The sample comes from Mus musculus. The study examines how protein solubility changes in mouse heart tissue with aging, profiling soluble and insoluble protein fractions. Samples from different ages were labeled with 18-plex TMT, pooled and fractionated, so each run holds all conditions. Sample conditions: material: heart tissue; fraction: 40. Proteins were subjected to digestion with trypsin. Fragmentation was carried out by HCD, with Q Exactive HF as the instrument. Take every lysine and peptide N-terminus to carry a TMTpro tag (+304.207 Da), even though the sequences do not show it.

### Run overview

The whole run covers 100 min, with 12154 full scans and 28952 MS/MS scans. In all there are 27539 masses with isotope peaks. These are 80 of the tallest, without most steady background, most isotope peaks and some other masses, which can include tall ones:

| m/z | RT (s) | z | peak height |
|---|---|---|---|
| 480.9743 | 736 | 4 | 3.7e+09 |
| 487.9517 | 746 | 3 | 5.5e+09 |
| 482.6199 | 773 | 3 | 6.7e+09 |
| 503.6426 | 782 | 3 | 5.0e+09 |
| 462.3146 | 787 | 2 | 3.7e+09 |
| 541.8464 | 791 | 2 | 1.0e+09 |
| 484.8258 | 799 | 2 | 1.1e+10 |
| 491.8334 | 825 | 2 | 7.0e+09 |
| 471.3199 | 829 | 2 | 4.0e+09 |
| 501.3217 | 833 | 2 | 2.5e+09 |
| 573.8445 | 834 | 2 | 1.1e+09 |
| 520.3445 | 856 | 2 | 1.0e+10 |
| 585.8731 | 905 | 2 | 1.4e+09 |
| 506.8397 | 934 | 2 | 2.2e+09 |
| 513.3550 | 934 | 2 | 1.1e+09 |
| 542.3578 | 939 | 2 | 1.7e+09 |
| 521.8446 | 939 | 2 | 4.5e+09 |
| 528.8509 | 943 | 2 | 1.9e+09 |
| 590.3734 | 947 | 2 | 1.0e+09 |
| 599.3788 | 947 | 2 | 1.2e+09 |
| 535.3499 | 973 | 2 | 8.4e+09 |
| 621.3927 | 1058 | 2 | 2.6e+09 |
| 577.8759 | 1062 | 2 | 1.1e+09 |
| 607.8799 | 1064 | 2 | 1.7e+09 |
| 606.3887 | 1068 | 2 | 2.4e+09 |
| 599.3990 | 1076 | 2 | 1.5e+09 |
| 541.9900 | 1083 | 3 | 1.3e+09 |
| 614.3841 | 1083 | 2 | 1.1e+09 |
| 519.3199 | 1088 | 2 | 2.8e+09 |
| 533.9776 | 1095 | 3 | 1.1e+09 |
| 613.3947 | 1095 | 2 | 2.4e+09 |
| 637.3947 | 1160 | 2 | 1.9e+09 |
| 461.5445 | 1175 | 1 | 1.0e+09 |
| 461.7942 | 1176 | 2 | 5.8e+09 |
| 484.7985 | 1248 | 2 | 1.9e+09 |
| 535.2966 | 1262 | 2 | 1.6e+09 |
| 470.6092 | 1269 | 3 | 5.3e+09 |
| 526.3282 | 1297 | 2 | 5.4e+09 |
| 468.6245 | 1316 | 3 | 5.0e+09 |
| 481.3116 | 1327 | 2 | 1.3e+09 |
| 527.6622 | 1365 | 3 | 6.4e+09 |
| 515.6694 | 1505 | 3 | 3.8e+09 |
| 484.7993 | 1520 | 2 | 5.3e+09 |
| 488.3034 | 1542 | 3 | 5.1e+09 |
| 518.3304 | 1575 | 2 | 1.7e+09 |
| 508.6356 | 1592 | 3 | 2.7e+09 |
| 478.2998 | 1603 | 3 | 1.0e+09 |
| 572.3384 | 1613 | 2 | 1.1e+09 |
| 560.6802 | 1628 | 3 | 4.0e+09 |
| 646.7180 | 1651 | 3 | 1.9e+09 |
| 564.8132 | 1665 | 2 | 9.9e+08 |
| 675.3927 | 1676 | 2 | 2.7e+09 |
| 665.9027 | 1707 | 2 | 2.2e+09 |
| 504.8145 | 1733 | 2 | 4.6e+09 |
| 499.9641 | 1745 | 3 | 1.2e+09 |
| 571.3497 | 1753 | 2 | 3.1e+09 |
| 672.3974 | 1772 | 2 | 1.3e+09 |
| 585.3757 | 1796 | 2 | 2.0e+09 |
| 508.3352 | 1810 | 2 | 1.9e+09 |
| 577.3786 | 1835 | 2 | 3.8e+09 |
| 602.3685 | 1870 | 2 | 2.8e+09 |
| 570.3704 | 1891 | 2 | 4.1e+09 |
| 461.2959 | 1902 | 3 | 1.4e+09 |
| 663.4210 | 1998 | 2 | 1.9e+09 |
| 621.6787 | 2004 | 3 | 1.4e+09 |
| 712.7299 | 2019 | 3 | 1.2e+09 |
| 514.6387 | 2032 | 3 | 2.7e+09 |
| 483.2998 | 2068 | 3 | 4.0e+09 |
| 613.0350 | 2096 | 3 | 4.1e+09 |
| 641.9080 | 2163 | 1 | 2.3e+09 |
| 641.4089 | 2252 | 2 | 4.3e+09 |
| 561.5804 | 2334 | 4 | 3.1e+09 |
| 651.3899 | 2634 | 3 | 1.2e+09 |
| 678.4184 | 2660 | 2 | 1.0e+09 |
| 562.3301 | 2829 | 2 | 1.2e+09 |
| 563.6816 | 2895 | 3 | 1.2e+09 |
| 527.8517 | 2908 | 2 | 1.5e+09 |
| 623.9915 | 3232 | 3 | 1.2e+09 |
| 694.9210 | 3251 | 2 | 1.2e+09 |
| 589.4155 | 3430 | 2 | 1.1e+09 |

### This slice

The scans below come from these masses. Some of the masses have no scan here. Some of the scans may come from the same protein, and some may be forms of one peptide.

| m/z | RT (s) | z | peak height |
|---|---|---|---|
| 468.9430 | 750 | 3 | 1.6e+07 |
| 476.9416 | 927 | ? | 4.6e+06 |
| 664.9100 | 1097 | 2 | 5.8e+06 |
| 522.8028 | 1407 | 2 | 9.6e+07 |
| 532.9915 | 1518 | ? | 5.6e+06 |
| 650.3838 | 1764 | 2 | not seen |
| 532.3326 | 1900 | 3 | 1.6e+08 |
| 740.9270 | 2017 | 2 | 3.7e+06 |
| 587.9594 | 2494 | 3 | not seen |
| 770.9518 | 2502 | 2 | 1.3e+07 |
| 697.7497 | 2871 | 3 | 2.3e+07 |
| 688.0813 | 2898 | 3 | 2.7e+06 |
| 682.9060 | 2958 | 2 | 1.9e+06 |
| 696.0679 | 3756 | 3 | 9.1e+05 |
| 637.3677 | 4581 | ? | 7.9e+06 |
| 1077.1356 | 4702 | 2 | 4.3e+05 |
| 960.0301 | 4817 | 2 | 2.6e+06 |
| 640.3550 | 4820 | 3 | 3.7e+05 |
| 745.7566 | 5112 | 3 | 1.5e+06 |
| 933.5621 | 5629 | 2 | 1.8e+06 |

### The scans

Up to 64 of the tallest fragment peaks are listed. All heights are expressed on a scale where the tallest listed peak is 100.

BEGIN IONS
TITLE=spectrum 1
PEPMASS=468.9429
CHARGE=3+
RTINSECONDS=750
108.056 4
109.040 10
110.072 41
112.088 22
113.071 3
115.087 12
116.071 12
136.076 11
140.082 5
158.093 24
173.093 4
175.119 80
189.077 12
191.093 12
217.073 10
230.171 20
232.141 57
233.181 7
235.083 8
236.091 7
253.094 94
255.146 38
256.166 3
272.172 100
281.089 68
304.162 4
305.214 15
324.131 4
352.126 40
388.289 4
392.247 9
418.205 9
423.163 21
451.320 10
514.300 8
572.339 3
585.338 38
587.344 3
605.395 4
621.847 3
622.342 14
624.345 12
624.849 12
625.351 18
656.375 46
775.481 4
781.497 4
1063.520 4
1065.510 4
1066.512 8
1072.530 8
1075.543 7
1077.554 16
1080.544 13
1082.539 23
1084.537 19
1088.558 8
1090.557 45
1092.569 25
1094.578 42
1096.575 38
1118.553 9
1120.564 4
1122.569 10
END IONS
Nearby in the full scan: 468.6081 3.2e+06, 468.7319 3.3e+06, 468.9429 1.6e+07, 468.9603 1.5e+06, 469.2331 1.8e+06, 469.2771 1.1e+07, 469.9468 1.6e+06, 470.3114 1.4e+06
Peptide: SYKGEGR (strong, 95%)
Protein: Zinc finger CCCH-type antiviral protein 1 (Zc3hav1, Q3UPF5)
Ions assigned:
175.119 y1
232.141 y2
158.093 y1-NH3
112.088 immonium R-NH3
305.214 whole tag
136.076 immonium Y
418.205 y4
392.247 b1
587.344 b5(2+)

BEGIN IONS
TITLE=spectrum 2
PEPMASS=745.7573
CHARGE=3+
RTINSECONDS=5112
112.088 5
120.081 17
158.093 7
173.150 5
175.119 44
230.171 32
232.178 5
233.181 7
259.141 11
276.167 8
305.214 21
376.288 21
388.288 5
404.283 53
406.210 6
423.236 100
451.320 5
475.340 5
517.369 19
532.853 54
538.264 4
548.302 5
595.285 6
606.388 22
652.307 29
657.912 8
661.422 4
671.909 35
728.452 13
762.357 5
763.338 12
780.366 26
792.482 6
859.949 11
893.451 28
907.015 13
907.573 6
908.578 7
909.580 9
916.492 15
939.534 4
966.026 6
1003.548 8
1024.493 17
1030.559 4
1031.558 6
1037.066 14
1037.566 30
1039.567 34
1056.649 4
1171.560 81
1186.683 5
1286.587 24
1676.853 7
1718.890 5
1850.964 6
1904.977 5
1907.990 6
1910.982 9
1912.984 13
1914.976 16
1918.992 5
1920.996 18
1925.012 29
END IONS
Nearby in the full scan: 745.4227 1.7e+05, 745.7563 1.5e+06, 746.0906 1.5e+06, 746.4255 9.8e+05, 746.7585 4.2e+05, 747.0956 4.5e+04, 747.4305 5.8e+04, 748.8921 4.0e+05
Peptide: VIKDFMIQGGDFTR (very strong, 99%)
Protein: Peptidyl-prolyl cis-trans isomerase B (Ppib, P24369)
Ions assigned:
423.236 y3
1171.560 y10
532.853 b4(2+)
404.283 b1
175.119 y1
671.909 b6(2+)
652.307 y6
893.451 y8
780.366 y7
1286.587 y11
606.388 b5(2+)
376.288 a1
305.214 whole tag
517.369 b2
120.081 immonium F
1024.493 y9
916.492 y13(2+)
907.015 b11(2+)
728.452 b7(2+)
763.338 y7-NH3
259.141 y2-NH3
859.949 y12(2+)
276.167 y2
158.093 y1-NH3
792.482 b8(2+)
595.285 y5
406.210 y3-NH3
475.340 b3(2+)
112.088 immonium R-NH3
1718.890 y12
762.357 y7-H2O
661.422 internal IKD
538.264 y4

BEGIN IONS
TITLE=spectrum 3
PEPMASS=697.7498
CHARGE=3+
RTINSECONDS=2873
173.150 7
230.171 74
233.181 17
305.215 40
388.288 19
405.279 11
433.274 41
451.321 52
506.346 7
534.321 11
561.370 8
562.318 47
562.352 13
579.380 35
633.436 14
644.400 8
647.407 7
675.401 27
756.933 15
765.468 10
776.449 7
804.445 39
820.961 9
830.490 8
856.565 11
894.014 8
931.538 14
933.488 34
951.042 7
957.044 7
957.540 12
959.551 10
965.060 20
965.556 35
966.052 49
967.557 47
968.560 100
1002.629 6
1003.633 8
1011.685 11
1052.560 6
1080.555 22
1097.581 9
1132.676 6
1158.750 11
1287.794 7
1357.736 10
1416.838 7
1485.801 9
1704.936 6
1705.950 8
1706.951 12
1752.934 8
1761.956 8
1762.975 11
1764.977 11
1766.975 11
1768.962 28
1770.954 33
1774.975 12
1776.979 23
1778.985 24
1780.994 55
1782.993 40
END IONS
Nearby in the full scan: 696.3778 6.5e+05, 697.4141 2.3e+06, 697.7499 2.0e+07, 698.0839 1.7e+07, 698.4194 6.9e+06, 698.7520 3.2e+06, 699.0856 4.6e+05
Peptide: QELEEFKQK (very strong, 99%)
Protein: Protein PET100 homolog, mitochondrial (Pet100, P0DJE0)
Ions assigned:
451.321 y1
562.318 b2
433.274 b1
305.215 whole tag
804.445 b4
579.380 y2
933.488 b5
675.401 b3
1080.555 b6
756.933 b7(2+)
562.352 y2-NH3
534.321 a2
405.279 a1
1158.750 y4
1011.685 y3
765.468 y7(2+)
820.961 b8(2+)
644.400 y5(2+)
561.370 y2-H2O
776.449 a4
506.346 y3(2+)
1287.794 y5
647.407 a3
1416.838 y6
1052.560 a6

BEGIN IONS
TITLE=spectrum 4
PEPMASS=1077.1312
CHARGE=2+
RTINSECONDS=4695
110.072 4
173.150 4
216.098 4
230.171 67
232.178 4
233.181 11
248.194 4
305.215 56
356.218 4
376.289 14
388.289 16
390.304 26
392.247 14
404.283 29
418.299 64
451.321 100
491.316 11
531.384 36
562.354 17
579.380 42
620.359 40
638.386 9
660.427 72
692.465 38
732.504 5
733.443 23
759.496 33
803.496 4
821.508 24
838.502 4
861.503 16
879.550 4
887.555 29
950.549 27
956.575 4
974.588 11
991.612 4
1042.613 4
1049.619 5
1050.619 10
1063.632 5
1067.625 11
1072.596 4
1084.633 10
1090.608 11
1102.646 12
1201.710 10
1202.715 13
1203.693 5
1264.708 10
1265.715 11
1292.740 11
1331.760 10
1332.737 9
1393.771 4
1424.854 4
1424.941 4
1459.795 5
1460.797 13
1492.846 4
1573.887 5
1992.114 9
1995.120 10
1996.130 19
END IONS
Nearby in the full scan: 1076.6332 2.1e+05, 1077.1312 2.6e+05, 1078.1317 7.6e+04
Peptide: VTDLQTQLEELQK (strong, 90%)
Protein: Golgin subfamily A member 4 (Golga4, Q91VW5)
Ions assigned:
451.321 y1
305.215 whole tag
579.380 y2
620.359 b3
692.465 y3
404.283 b1
950.549 y5
821.508 y4
733.443 b4
562.354 y2-NH3
861.503 b5
376.289 a1
1090.608 b7
1292.740 y8
1332.737 b9
1203.693 b8
1063.632 y6
803.496 y4-H2O
1072.596 b7-H2O

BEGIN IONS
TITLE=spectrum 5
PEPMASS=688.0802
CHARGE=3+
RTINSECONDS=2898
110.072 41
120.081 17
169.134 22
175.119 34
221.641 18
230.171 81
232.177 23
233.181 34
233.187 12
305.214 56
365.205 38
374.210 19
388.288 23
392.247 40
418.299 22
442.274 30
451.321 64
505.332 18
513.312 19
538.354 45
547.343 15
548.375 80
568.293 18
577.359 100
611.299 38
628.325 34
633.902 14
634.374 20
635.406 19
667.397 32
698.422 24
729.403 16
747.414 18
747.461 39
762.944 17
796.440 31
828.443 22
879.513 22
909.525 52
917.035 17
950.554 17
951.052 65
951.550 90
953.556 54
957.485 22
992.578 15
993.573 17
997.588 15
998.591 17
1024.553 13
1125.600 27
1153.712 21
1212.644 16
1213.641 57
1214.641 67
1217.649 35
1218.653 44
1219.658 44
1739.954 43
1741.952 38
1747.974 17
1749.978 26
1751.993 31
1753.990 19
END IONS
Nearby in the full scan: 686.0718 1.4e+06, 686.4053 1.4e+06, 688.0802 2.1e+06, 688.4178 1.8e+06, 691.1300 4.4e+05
Peptide: SLKTDIEESK (very strong, 99%)
Protein: Homer protein homolog 2 (Homer2, Q9QWW1)
Ions assigned:
577.359 b5(2+)
451.321 y1
305.214 whole tag
909.525 y5
538.354 y2
392.247 b1
667.397 y3
796.440 y4
1125.600 y7
698.422 b7(2+)
1153.712 b5
505.332 b2
762.944 b8(2+)
633.902 b6(2+)
1024.553 y6

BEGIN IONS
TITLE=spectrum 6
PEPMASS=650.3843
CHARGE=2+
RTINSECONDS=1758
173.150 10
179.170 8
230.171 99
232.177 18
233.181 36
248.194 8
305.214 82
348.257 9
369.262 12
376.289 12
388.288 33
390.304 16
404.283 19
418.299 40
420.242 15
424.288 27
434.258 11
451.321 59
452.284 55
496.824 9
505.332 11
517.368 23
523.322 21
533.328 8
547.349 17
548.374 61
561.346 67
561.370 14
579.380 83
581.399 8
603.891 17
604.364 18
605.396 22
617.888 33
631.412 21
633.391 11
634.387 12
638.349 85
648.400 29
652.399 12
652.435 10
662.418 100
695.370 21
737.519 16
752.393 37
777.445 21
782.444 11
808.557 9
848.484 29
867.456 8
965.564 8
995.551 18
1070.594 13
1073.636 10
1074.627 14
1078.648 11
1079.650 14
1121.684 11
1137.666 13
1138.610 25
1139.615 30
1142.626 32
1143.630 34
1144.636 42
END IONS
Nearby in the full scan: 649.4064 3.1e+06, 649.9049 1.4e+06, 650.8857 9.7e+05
Peptide: FADGGPK (very strong, 99%)
Protein: RNA-binding motif, single-stranded-interacting protein 2 (Rbms2, Q8VC70)
Ions assigned:
662.418 y4
638.349 b3
305.214 whole tag
548.374 y2
451.321 y1
452.284 b1
752.393 b5
848.484 y6
424.288 a1
605.396 y3
695.370 b4
777.445 y5
523.322 b2

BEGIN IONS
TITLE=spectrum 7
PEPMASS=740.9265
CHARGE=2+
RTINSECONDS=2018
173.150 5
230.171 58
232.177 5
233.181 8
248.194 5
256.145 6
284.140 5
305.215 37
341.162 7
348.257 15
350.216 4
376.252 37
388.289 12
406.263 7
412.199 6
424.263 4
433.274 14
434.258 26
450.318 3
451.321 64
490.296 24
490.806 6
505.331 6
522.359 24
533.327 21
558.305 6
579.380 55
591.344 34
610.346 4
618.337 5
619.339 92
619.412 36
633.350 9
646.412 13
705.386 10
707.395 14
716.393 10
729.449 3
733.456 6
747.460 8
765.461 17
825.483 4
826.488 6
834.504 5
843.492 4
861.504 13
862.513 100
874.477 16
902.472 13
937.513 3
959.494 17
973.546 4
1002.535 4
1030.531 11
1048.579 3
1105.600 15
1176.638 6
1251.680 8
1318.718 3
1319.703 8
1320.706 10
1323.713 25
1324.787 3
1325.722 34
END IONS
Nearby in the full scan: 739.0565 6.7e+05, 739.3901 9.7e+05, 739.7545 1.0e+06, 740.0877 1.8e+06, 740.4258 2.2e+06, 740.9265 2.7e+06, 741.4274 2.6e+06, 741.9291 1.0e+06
Peptide: AGGEPWGAK (very strong, 99%)
Protein: Cell cycle and apoptosis regulator protein 2 (Ccar2, Q8VDP4)
Ions assigned:
862.513 y5
619.339 b4
451.321 y1
579.380 y3
305.215 whole tag
376.252 b1
591.344 a4
490.296 b3
522.359 y2
765.461 y4
959.494 b7
874.477 a6
348.257 a1
1105.600 y8
433.274 b2
902.472 b6
1030.531 b8
716.393 b5
341.162 internal PWG
412.199 internal PWGA
505.331 y2-NH3
256.145 internal PW-CO
284.140 internal PW
1002.535 a8
973.546 y6-H2O
1048.579 y7
Likely co-fragmented peptide: EVLTNPAK (2+, m/z 740.46): b2 533.327, y3 619.412, b3 646.412, y4 733.456, b4 747.460, y5 834.504, b5 861.504

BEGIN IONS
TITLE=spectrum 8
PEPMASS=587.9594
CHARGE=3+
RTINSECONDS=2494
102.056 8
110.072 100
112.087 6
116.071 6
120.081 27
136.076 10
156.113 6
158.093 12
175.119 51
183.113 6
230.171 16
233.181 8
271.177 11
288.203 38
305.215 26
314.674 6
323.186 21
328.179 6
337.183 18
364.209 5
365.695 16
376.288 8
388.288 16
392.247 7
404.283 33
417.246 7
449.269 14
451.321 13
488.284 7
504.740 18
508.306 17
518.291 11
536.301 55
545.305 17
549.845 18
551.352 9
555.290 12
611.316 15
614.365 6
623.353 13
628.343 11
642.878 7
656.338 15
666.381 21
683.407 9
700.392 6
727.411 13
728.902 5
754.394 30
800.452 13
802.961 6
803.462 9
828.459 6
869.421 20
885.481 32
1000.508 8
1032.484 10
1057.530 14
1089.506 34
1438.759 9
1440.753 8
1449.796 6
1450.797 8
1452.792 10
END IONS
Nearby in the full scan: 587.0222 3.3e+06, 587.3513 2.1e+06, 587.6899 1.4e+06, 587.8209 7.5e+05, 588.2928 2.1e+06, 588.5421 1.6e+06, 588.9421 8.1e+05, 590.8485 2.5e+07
Peptide: SGSHGYDMSTFIR (very strong, 99%)
Protein: Clathrin coat assembly protein AP180 (Snap91, Q61548)
Ions assigned:
110.072 immonium H
536.301 b3
175.119 y1
288.203 y2
1089.506 y9
754.394 y6
120.081 immonium F
305.215 whole tag
869.421 y7
504.740 b7(2+)
337.183 b4(2+)
508.306 a3
365.695 b5(2+)
449.269 b2
623.353 y5
158.093 y1-NH3
518.291 b3-H2O
271.177 y2-NH3
136.076 immonium Y
1032.484 y8
392.247 b1
328.179 b4-H2O(2+)
112.087 immonium R-NH3

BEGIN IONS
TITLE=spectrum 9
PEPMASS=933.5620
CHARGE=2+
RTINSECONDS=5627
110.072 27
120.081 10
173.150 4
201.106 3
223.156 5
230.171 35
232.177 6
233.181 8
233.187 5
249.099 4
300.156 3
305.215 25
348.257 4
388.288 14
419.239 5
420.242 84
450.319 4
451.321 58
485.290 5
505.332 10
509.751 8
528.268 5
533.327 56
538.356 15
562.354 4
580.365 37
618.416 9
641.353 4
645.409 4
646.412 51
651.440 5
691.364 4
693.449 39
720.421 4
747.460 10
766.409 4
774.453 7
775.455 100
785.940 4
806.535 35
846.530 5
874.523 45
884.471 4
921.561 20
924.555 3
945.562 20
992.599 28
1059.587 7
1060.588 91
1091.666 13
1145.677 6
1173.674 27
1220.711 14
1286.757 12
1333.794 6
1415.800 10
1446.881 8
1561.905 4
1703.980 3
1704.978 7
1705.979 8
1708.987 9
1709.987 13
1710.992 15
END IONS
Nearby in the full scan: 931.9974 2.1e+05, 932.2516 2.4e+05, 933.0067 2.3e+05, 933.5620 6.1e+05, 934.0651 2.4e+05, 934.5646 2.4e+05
Peptide: DLLEVADILEK (very strong, 99%)
Protein: GrpE protein homolog 1, mitochondrial (Grpel1, Q99LP6)
Ions assigned:
775.455 b4
1060.588 b7
420.242 b1
451.321 y1
533.327 b2
646.412 b3
874.523 b5
693.449 y3
580.365 y2
806.535 y4
992.599 y6
1173.674 b8
305.215 whole tag
945.562 b6
921.561 y5
1220.711 y8
1091.666 y7
1286.757 b9
1415.800 b10
747.460 a4
505.332 a2
618.416 a3
1446.881 y10
1145.677 a8
1333.794 y9
846.530 a5
562.354 y2-H2O
924.555 p-H2O(2+)
300.156 internal EVA

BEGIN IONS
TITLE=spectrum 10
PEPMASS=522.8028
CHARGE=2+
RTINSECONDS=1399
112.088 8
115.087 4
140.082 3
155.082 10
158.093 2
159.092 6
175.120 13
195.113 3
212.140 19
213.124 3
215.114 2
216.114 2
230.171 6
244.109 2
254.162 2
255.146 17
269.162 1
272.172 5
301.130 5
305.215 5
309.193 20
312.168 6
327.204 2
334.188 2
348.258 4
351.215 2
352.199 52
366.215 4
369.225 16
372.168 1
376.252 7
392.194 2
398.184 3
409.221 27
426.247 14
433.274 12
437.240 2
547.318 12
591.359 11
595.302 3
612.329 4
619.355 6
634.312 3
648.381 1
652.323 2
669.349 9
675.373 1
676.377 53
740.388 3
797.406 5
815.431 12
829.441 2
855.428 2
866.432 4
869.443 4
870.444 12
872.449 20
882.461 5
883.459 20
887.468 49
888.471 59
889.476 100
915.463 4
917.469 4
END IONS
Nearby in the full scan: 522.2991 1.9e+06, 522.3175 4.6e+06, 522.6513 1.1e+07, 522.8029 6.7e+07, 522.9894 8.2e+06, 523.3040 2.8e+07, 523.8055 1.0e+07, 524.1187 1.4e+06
Peptide: AGWGPPR (very strong, 99%)
Protein: Branched-chain-amino-acid aminotransferase, mitochondrial (Bcat2, O35855)
Ions assigned:
676.377 b4
352.199 y3-NH3
409.221 y4-NH3
255.146 y2-NH3
369.225 y3
426.247 y4
175.120 y1
433.274 b2
591.359 a3
669.349 y6
112.088 immonium R-NH3
376.252 b1
619.355 b3
159.092 immonium W
305.215 whole tag
301.130 internal GWG
272.172 y2
612.329 y5
348.258 a1
595.302 y5-NH3
398.184 internal GWGP
158.093 y1-NH3
351.215 y3-H2O
254.162 y2-H2O
652.323 y6-NH3
648.381 a4

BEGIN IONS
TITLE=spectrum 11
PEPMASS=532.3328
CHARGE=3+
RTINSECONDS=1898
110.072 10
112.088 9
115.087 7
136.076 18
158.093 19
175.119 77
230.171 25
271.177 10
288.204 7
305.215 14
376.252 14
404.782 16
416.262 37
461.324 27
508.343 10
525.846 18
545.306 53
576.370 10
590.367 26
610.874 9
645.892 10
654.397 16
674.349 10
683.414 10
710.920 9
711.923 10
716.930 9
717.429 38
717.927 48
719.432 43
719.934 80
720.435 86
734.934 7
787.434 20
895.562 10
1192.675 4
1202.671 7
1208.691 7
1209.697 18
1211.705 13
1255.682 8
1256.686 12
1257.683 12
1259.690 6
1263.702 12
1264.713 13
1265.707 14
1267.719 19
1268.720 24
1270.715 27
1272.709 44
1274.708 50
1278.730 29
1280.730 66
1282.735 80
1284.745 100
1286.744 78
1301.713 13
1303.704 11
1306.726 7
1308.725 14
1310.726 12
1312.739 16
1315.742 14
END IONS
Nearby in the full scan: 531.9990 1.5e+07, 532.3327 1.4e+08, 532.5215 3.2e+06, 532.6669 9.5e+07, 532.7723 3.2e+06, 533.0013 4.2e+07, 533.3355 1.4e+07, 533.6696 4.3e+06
Peptide: AKLEEQLR (very strong, 99%)
Protein: GrpE protein homolog 1, mitochondrial (Grpel1, Q99LP6)
Ions assigned:
175.119 y1
545.306 y4
416.262 y3
461.324 b3(2+)
590.367 b5(2+)
787.434 y6
158.093 y1-NH3
525.846 b4(2+)
654.397 b6(2+)
404.782 b2(2+)
376.252 b1
305.215 whole tag
674.349 y5
271.177 y2-NH3
112.088 immonium R-NH3
288.204 y2

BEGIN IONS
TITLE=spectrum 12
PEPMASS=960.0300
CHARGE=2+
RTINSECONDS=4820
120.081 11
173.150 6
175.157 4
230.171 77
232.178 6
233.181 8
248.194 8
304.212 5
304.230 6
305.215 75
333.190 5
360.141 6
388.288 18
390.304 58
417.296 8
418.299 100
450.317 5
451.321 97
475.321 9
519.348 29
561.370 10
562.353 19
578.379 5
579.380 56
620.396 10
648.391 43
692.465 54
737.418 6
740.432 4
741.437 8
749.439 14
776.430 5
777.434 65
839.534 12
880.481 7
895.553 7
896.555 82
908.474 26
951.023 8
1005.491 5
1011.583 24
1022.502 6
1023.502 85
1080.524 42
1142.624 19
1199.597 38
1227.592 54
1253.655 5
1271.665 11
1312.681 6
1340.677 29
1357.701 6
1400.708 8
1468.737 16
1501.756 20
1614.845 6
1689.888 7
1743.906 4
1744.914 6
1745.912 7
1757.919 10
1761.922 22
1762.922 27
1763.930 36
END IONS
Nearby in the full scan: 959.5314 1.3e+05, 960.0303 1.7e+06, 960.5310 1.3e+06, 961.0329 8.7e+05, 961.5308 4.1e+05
Peptide: ITEEMDGFLQK (very strong, 99%)
Protein: Phosphomannomutase 2 (Pmm2, Q9Z2M7)
Ions assigned:
418.299 b1
451.321 y1
1023.502 b6
896.555 y5
305.215 whole tag
777.434 b4
390.304 a1
579.380 y2
692.465 y3
1227.592 b8
648.391 b3
1080.524 b7
1199.597 a8
1340.677 b9
519.348 b2
908.474 b5
1011.583 y6
1501.756 y10
562.353 y2-NH3
1142.624 y7
1468.737 b10
749.439 a4
839.534 y4
120.081 immonium F
1271.665 y8
561.370 y2-H2O
620.396 a3
951.023 p-H2O(2+)
1400.708 y9
880.481 a5
360.141 internal TEE
1312.681 a9
1005.491 b6-H2O
1253.655 y8-H2O

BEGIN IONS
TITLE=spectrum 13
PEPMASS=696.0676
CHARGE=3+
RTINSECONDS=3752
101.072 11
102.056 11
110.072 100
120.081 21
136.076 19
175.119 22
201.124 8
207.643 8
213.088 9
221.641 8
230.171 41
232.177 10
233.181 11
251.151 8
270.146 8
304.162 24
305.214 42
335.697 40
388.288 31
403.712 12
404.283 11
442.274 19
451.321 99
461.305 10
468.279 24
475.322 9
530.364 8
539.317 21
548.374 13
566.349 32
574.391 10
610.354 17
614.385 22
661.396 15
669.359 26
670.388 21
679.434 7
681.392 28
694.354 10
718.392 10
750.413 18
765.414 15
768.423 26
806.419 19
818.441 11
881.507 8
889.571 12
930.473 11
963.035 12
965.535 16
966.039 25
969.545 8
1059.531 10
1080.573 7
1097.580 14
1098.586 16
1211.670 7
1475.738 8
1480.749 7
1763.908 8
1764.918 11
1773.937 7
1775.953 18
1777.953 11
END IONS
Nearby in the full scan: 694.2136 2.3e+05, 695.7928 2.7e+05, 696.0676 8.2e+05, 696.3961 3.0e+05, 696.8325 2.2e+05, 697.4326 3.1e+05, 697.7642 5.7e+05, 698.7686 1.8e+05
Peptide: YAPEFREPLIDK (very strong, 99%)
Protein: Small ribosomal subunit protein uS7m (Mrps7, Q80X85)
Ions assigned:
451.321 y1
305.214 whole tag
566.349 y2
468.279 b1
539.317 b2
120.081 immonium F
136.076 immonium Y
661.396 y8(2+)
765.414 b4
889.571 y5
818.441 b11(2+)
102.056 immonium E
679.434 y3

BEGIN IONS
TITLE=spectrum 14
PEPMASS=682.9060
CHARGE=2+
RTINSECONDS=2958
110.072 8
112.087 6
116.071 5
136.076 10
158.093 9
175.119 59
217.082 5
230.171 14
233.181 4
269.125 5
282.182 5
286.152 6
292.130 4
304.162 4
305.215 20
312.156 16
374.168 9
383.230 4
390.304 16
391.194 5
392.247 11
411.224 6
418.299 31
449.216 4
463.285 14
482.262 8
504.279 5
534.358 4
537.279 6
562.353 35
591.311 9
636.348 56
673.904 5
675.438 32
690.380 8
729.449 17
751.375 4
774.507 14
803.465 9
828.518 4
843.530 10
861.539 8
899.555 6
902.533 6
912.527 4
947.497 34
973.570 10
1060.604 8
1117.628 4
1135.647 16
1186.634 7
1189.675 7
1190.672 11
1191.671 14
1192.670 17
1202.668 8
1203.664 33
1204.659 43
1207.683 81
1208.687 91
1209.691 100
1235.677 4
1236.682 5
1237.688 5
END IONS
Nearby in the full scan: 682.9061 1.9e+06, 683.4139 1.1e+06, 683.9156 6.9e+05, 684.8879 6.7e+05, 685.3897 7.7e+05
Peptide: SAVIVSLSER (strong, 90%)
Protein: Golgin subfamily A member 4 (Golga4, Q91VW5)
Ions assigned:
175.119 y1
562.353 b3
675.438 b4
305.215 whole tag
774.507 b5
463.285 b2
392.247 b1
973.570 y9
843.530 b6-H2O
374.168 y3-NH3
803.465 y7
158.093 y1-NH3
591.311 y5
861.539 b6
690.380 y6
902.533 y8
112.087 immonium R-NH3
286.152 y2-H2O
504.279 y4
391.194 y3
673.904 p-H2O(2+)
534.358 a3
304.162 y2
Likely co-fragmented peptide: LPVDVAYQR (2+, m/z 682.90): y4 537.279, y5 636.348, b4 729.449, y6 751.375, b5 828.518, b6 899.555, y8 947.497, b8 1190.672

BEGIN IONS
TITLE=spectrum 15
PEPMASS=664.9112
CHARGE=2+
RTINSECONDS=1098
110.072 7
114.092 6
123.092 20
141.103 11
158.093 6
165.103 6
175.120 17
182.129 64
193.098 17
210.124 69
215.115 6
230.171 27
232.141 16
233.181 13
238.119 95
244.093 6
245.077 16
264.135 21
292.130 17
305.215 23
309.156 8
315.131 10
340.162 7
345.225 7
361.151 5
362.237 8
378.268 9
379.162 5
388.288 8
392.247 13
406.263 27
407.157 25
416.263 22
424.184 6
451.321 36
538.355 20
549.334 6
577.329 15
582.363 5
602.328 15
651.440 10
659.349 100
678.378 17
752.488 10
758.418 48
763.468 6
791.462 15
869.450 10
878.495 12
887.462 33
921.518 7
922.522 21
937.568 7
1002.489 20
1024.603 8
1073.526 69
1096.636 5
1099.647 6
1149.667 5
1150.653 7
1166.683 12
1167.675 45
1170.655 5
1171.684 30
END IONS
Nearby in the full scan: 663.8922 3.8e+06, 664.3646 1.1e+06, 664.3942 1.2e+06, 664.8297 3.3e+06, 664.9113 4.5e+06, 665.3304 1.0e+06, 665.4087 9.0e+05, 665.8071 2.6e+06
Peptide: SGQTLSK (strong, 90%)
Protein: Proteoglycan 4 (Prg4, Q9JM99)
Ions assigned:
451.321 y1
305.215 whole tag
538.355 y2
678.378 b4
577.329 b3
791.462 b5
392.247 b1
878.495 b6
651.440 y3
752.488 y4
937.568 y6
549.334 a3
763.468 a5

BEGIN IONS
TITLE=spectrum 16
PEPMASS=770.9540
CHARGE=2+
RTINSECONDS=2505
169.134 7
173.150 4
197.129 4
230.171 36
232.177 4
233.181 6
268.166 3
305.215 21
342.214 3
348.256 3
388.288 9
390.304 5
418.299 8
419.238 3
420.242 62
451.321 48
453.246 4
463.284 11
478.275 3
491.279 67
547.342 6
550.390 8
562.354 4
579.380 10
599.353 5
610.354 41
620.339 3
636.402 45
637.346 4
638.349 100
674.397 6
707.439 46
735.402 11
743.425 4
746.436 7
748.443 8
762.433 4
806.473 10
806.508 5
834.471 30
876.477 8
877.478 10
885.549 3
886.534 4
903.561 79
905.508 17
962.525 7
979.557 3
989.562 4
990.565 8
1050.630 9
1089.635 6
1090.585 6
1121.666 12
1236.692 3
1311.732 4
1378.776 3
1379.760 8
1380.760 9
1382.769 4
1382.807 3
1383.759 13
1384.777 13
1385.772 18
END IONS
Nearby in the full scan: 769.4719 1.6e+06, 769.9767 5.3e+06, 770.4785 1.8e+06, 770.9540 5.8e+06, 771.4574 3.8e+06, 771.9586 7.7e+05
Peptide: DAFPVAGQK (very strong, 99%)
Protein: UV excision repair protein RAD23 homolog A (Rad23a, P54726) (or a close relative)
Ions assigned:
638.349 b3
903.561 y6
491.279 b2
420.242 b1
451.321 y1
707.439 y4
636.402 y3
610.354 a3
834.471 b5
305.215 whole tag
905.508 b6
1121.666 y8
735.402 b4
463.284 a2
806.473 a5
579.380 y2
1050.630 y7
169.134 internal PV-CO
962.525 b7
1090.585 b8
806.508 y5
453.246 internal PVAGQ
886.534 y6-NH3
562.354 y2-NH3
197.129 internal PV
620.339 b3-H2O
268.166 internal PVA

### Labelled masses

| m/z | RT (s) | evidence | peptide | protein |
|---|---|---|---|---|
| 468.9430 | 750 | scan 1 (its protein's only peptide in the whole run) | SYKGEGR | Zc3hav1 (rests on one peptide) |
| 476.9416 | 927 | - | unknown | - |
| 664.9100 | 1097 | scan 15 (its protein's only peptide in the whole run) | SGQTLSK | Prg4 (rests on one peptide) |
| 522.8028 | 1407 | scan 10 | AGWGPPR | Bcat2 |
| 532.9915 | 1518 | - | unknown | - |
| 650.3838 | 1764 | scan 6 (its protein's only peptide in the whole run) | FADGGPK | Rbms2 (rests on one peptide) |
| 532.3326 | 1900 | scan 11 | AKLEEQLR | Grpel1 |
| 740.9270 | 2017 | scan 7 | AGGEPWGAK | Ccar2 |
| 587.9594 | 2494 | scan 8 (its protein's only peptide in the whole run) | SGSHGYDMSTFIR | Snap91 (rests on one peptide) |
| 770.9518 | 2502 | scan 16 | DAFPVAGQK | Rad23a (or a close relative) |
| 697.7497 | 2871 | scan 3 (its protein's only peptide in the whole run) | QELEEFKQK | Pet100 (rests on one peptide) |
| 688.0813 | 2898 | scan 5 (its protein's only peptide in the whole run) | SLKTDIEESK | Homer2 (rests on one peptide) |
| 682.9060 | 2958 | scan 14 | SAVIVSLSER | Golga4 |
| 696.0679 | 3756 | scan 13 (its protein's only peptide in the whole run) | YAPEFREPLIDK | Mrps7 (rests on one peptide) |
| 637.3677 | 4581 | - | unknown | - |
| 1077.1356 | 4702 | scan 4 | VTDLQTQLEELQK | Golga4 |
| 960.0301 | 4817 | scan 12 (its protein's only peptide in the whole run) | ITEEMDGFLQK | Pmm2 (rests on one peptide) |
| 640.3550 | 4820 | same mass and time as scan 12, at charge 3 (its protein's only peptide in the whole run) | ITEEMDGFLQK | Pmm2 (rests on one peptide) |
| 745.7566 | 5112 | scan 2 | VIKDFMIQGGDFTR | Ppib |
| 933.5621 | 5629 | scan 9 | DLLEVADILEK | Grpel1 |

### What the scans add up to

- Scans 4 and 14: 2 peptides of Golgin subfamily A member 4 (Golga4, Q91VW5). These scans cover residues 1134-1143 and 2085-2097 of its 2238 residues.
- Scans 9 and 11: 2 peptides of GrpE protein homolog 1, mitochondrial (Grpel1, Q99LP6). These scans cover residues 65-72 and 110-120 of its 217 residues.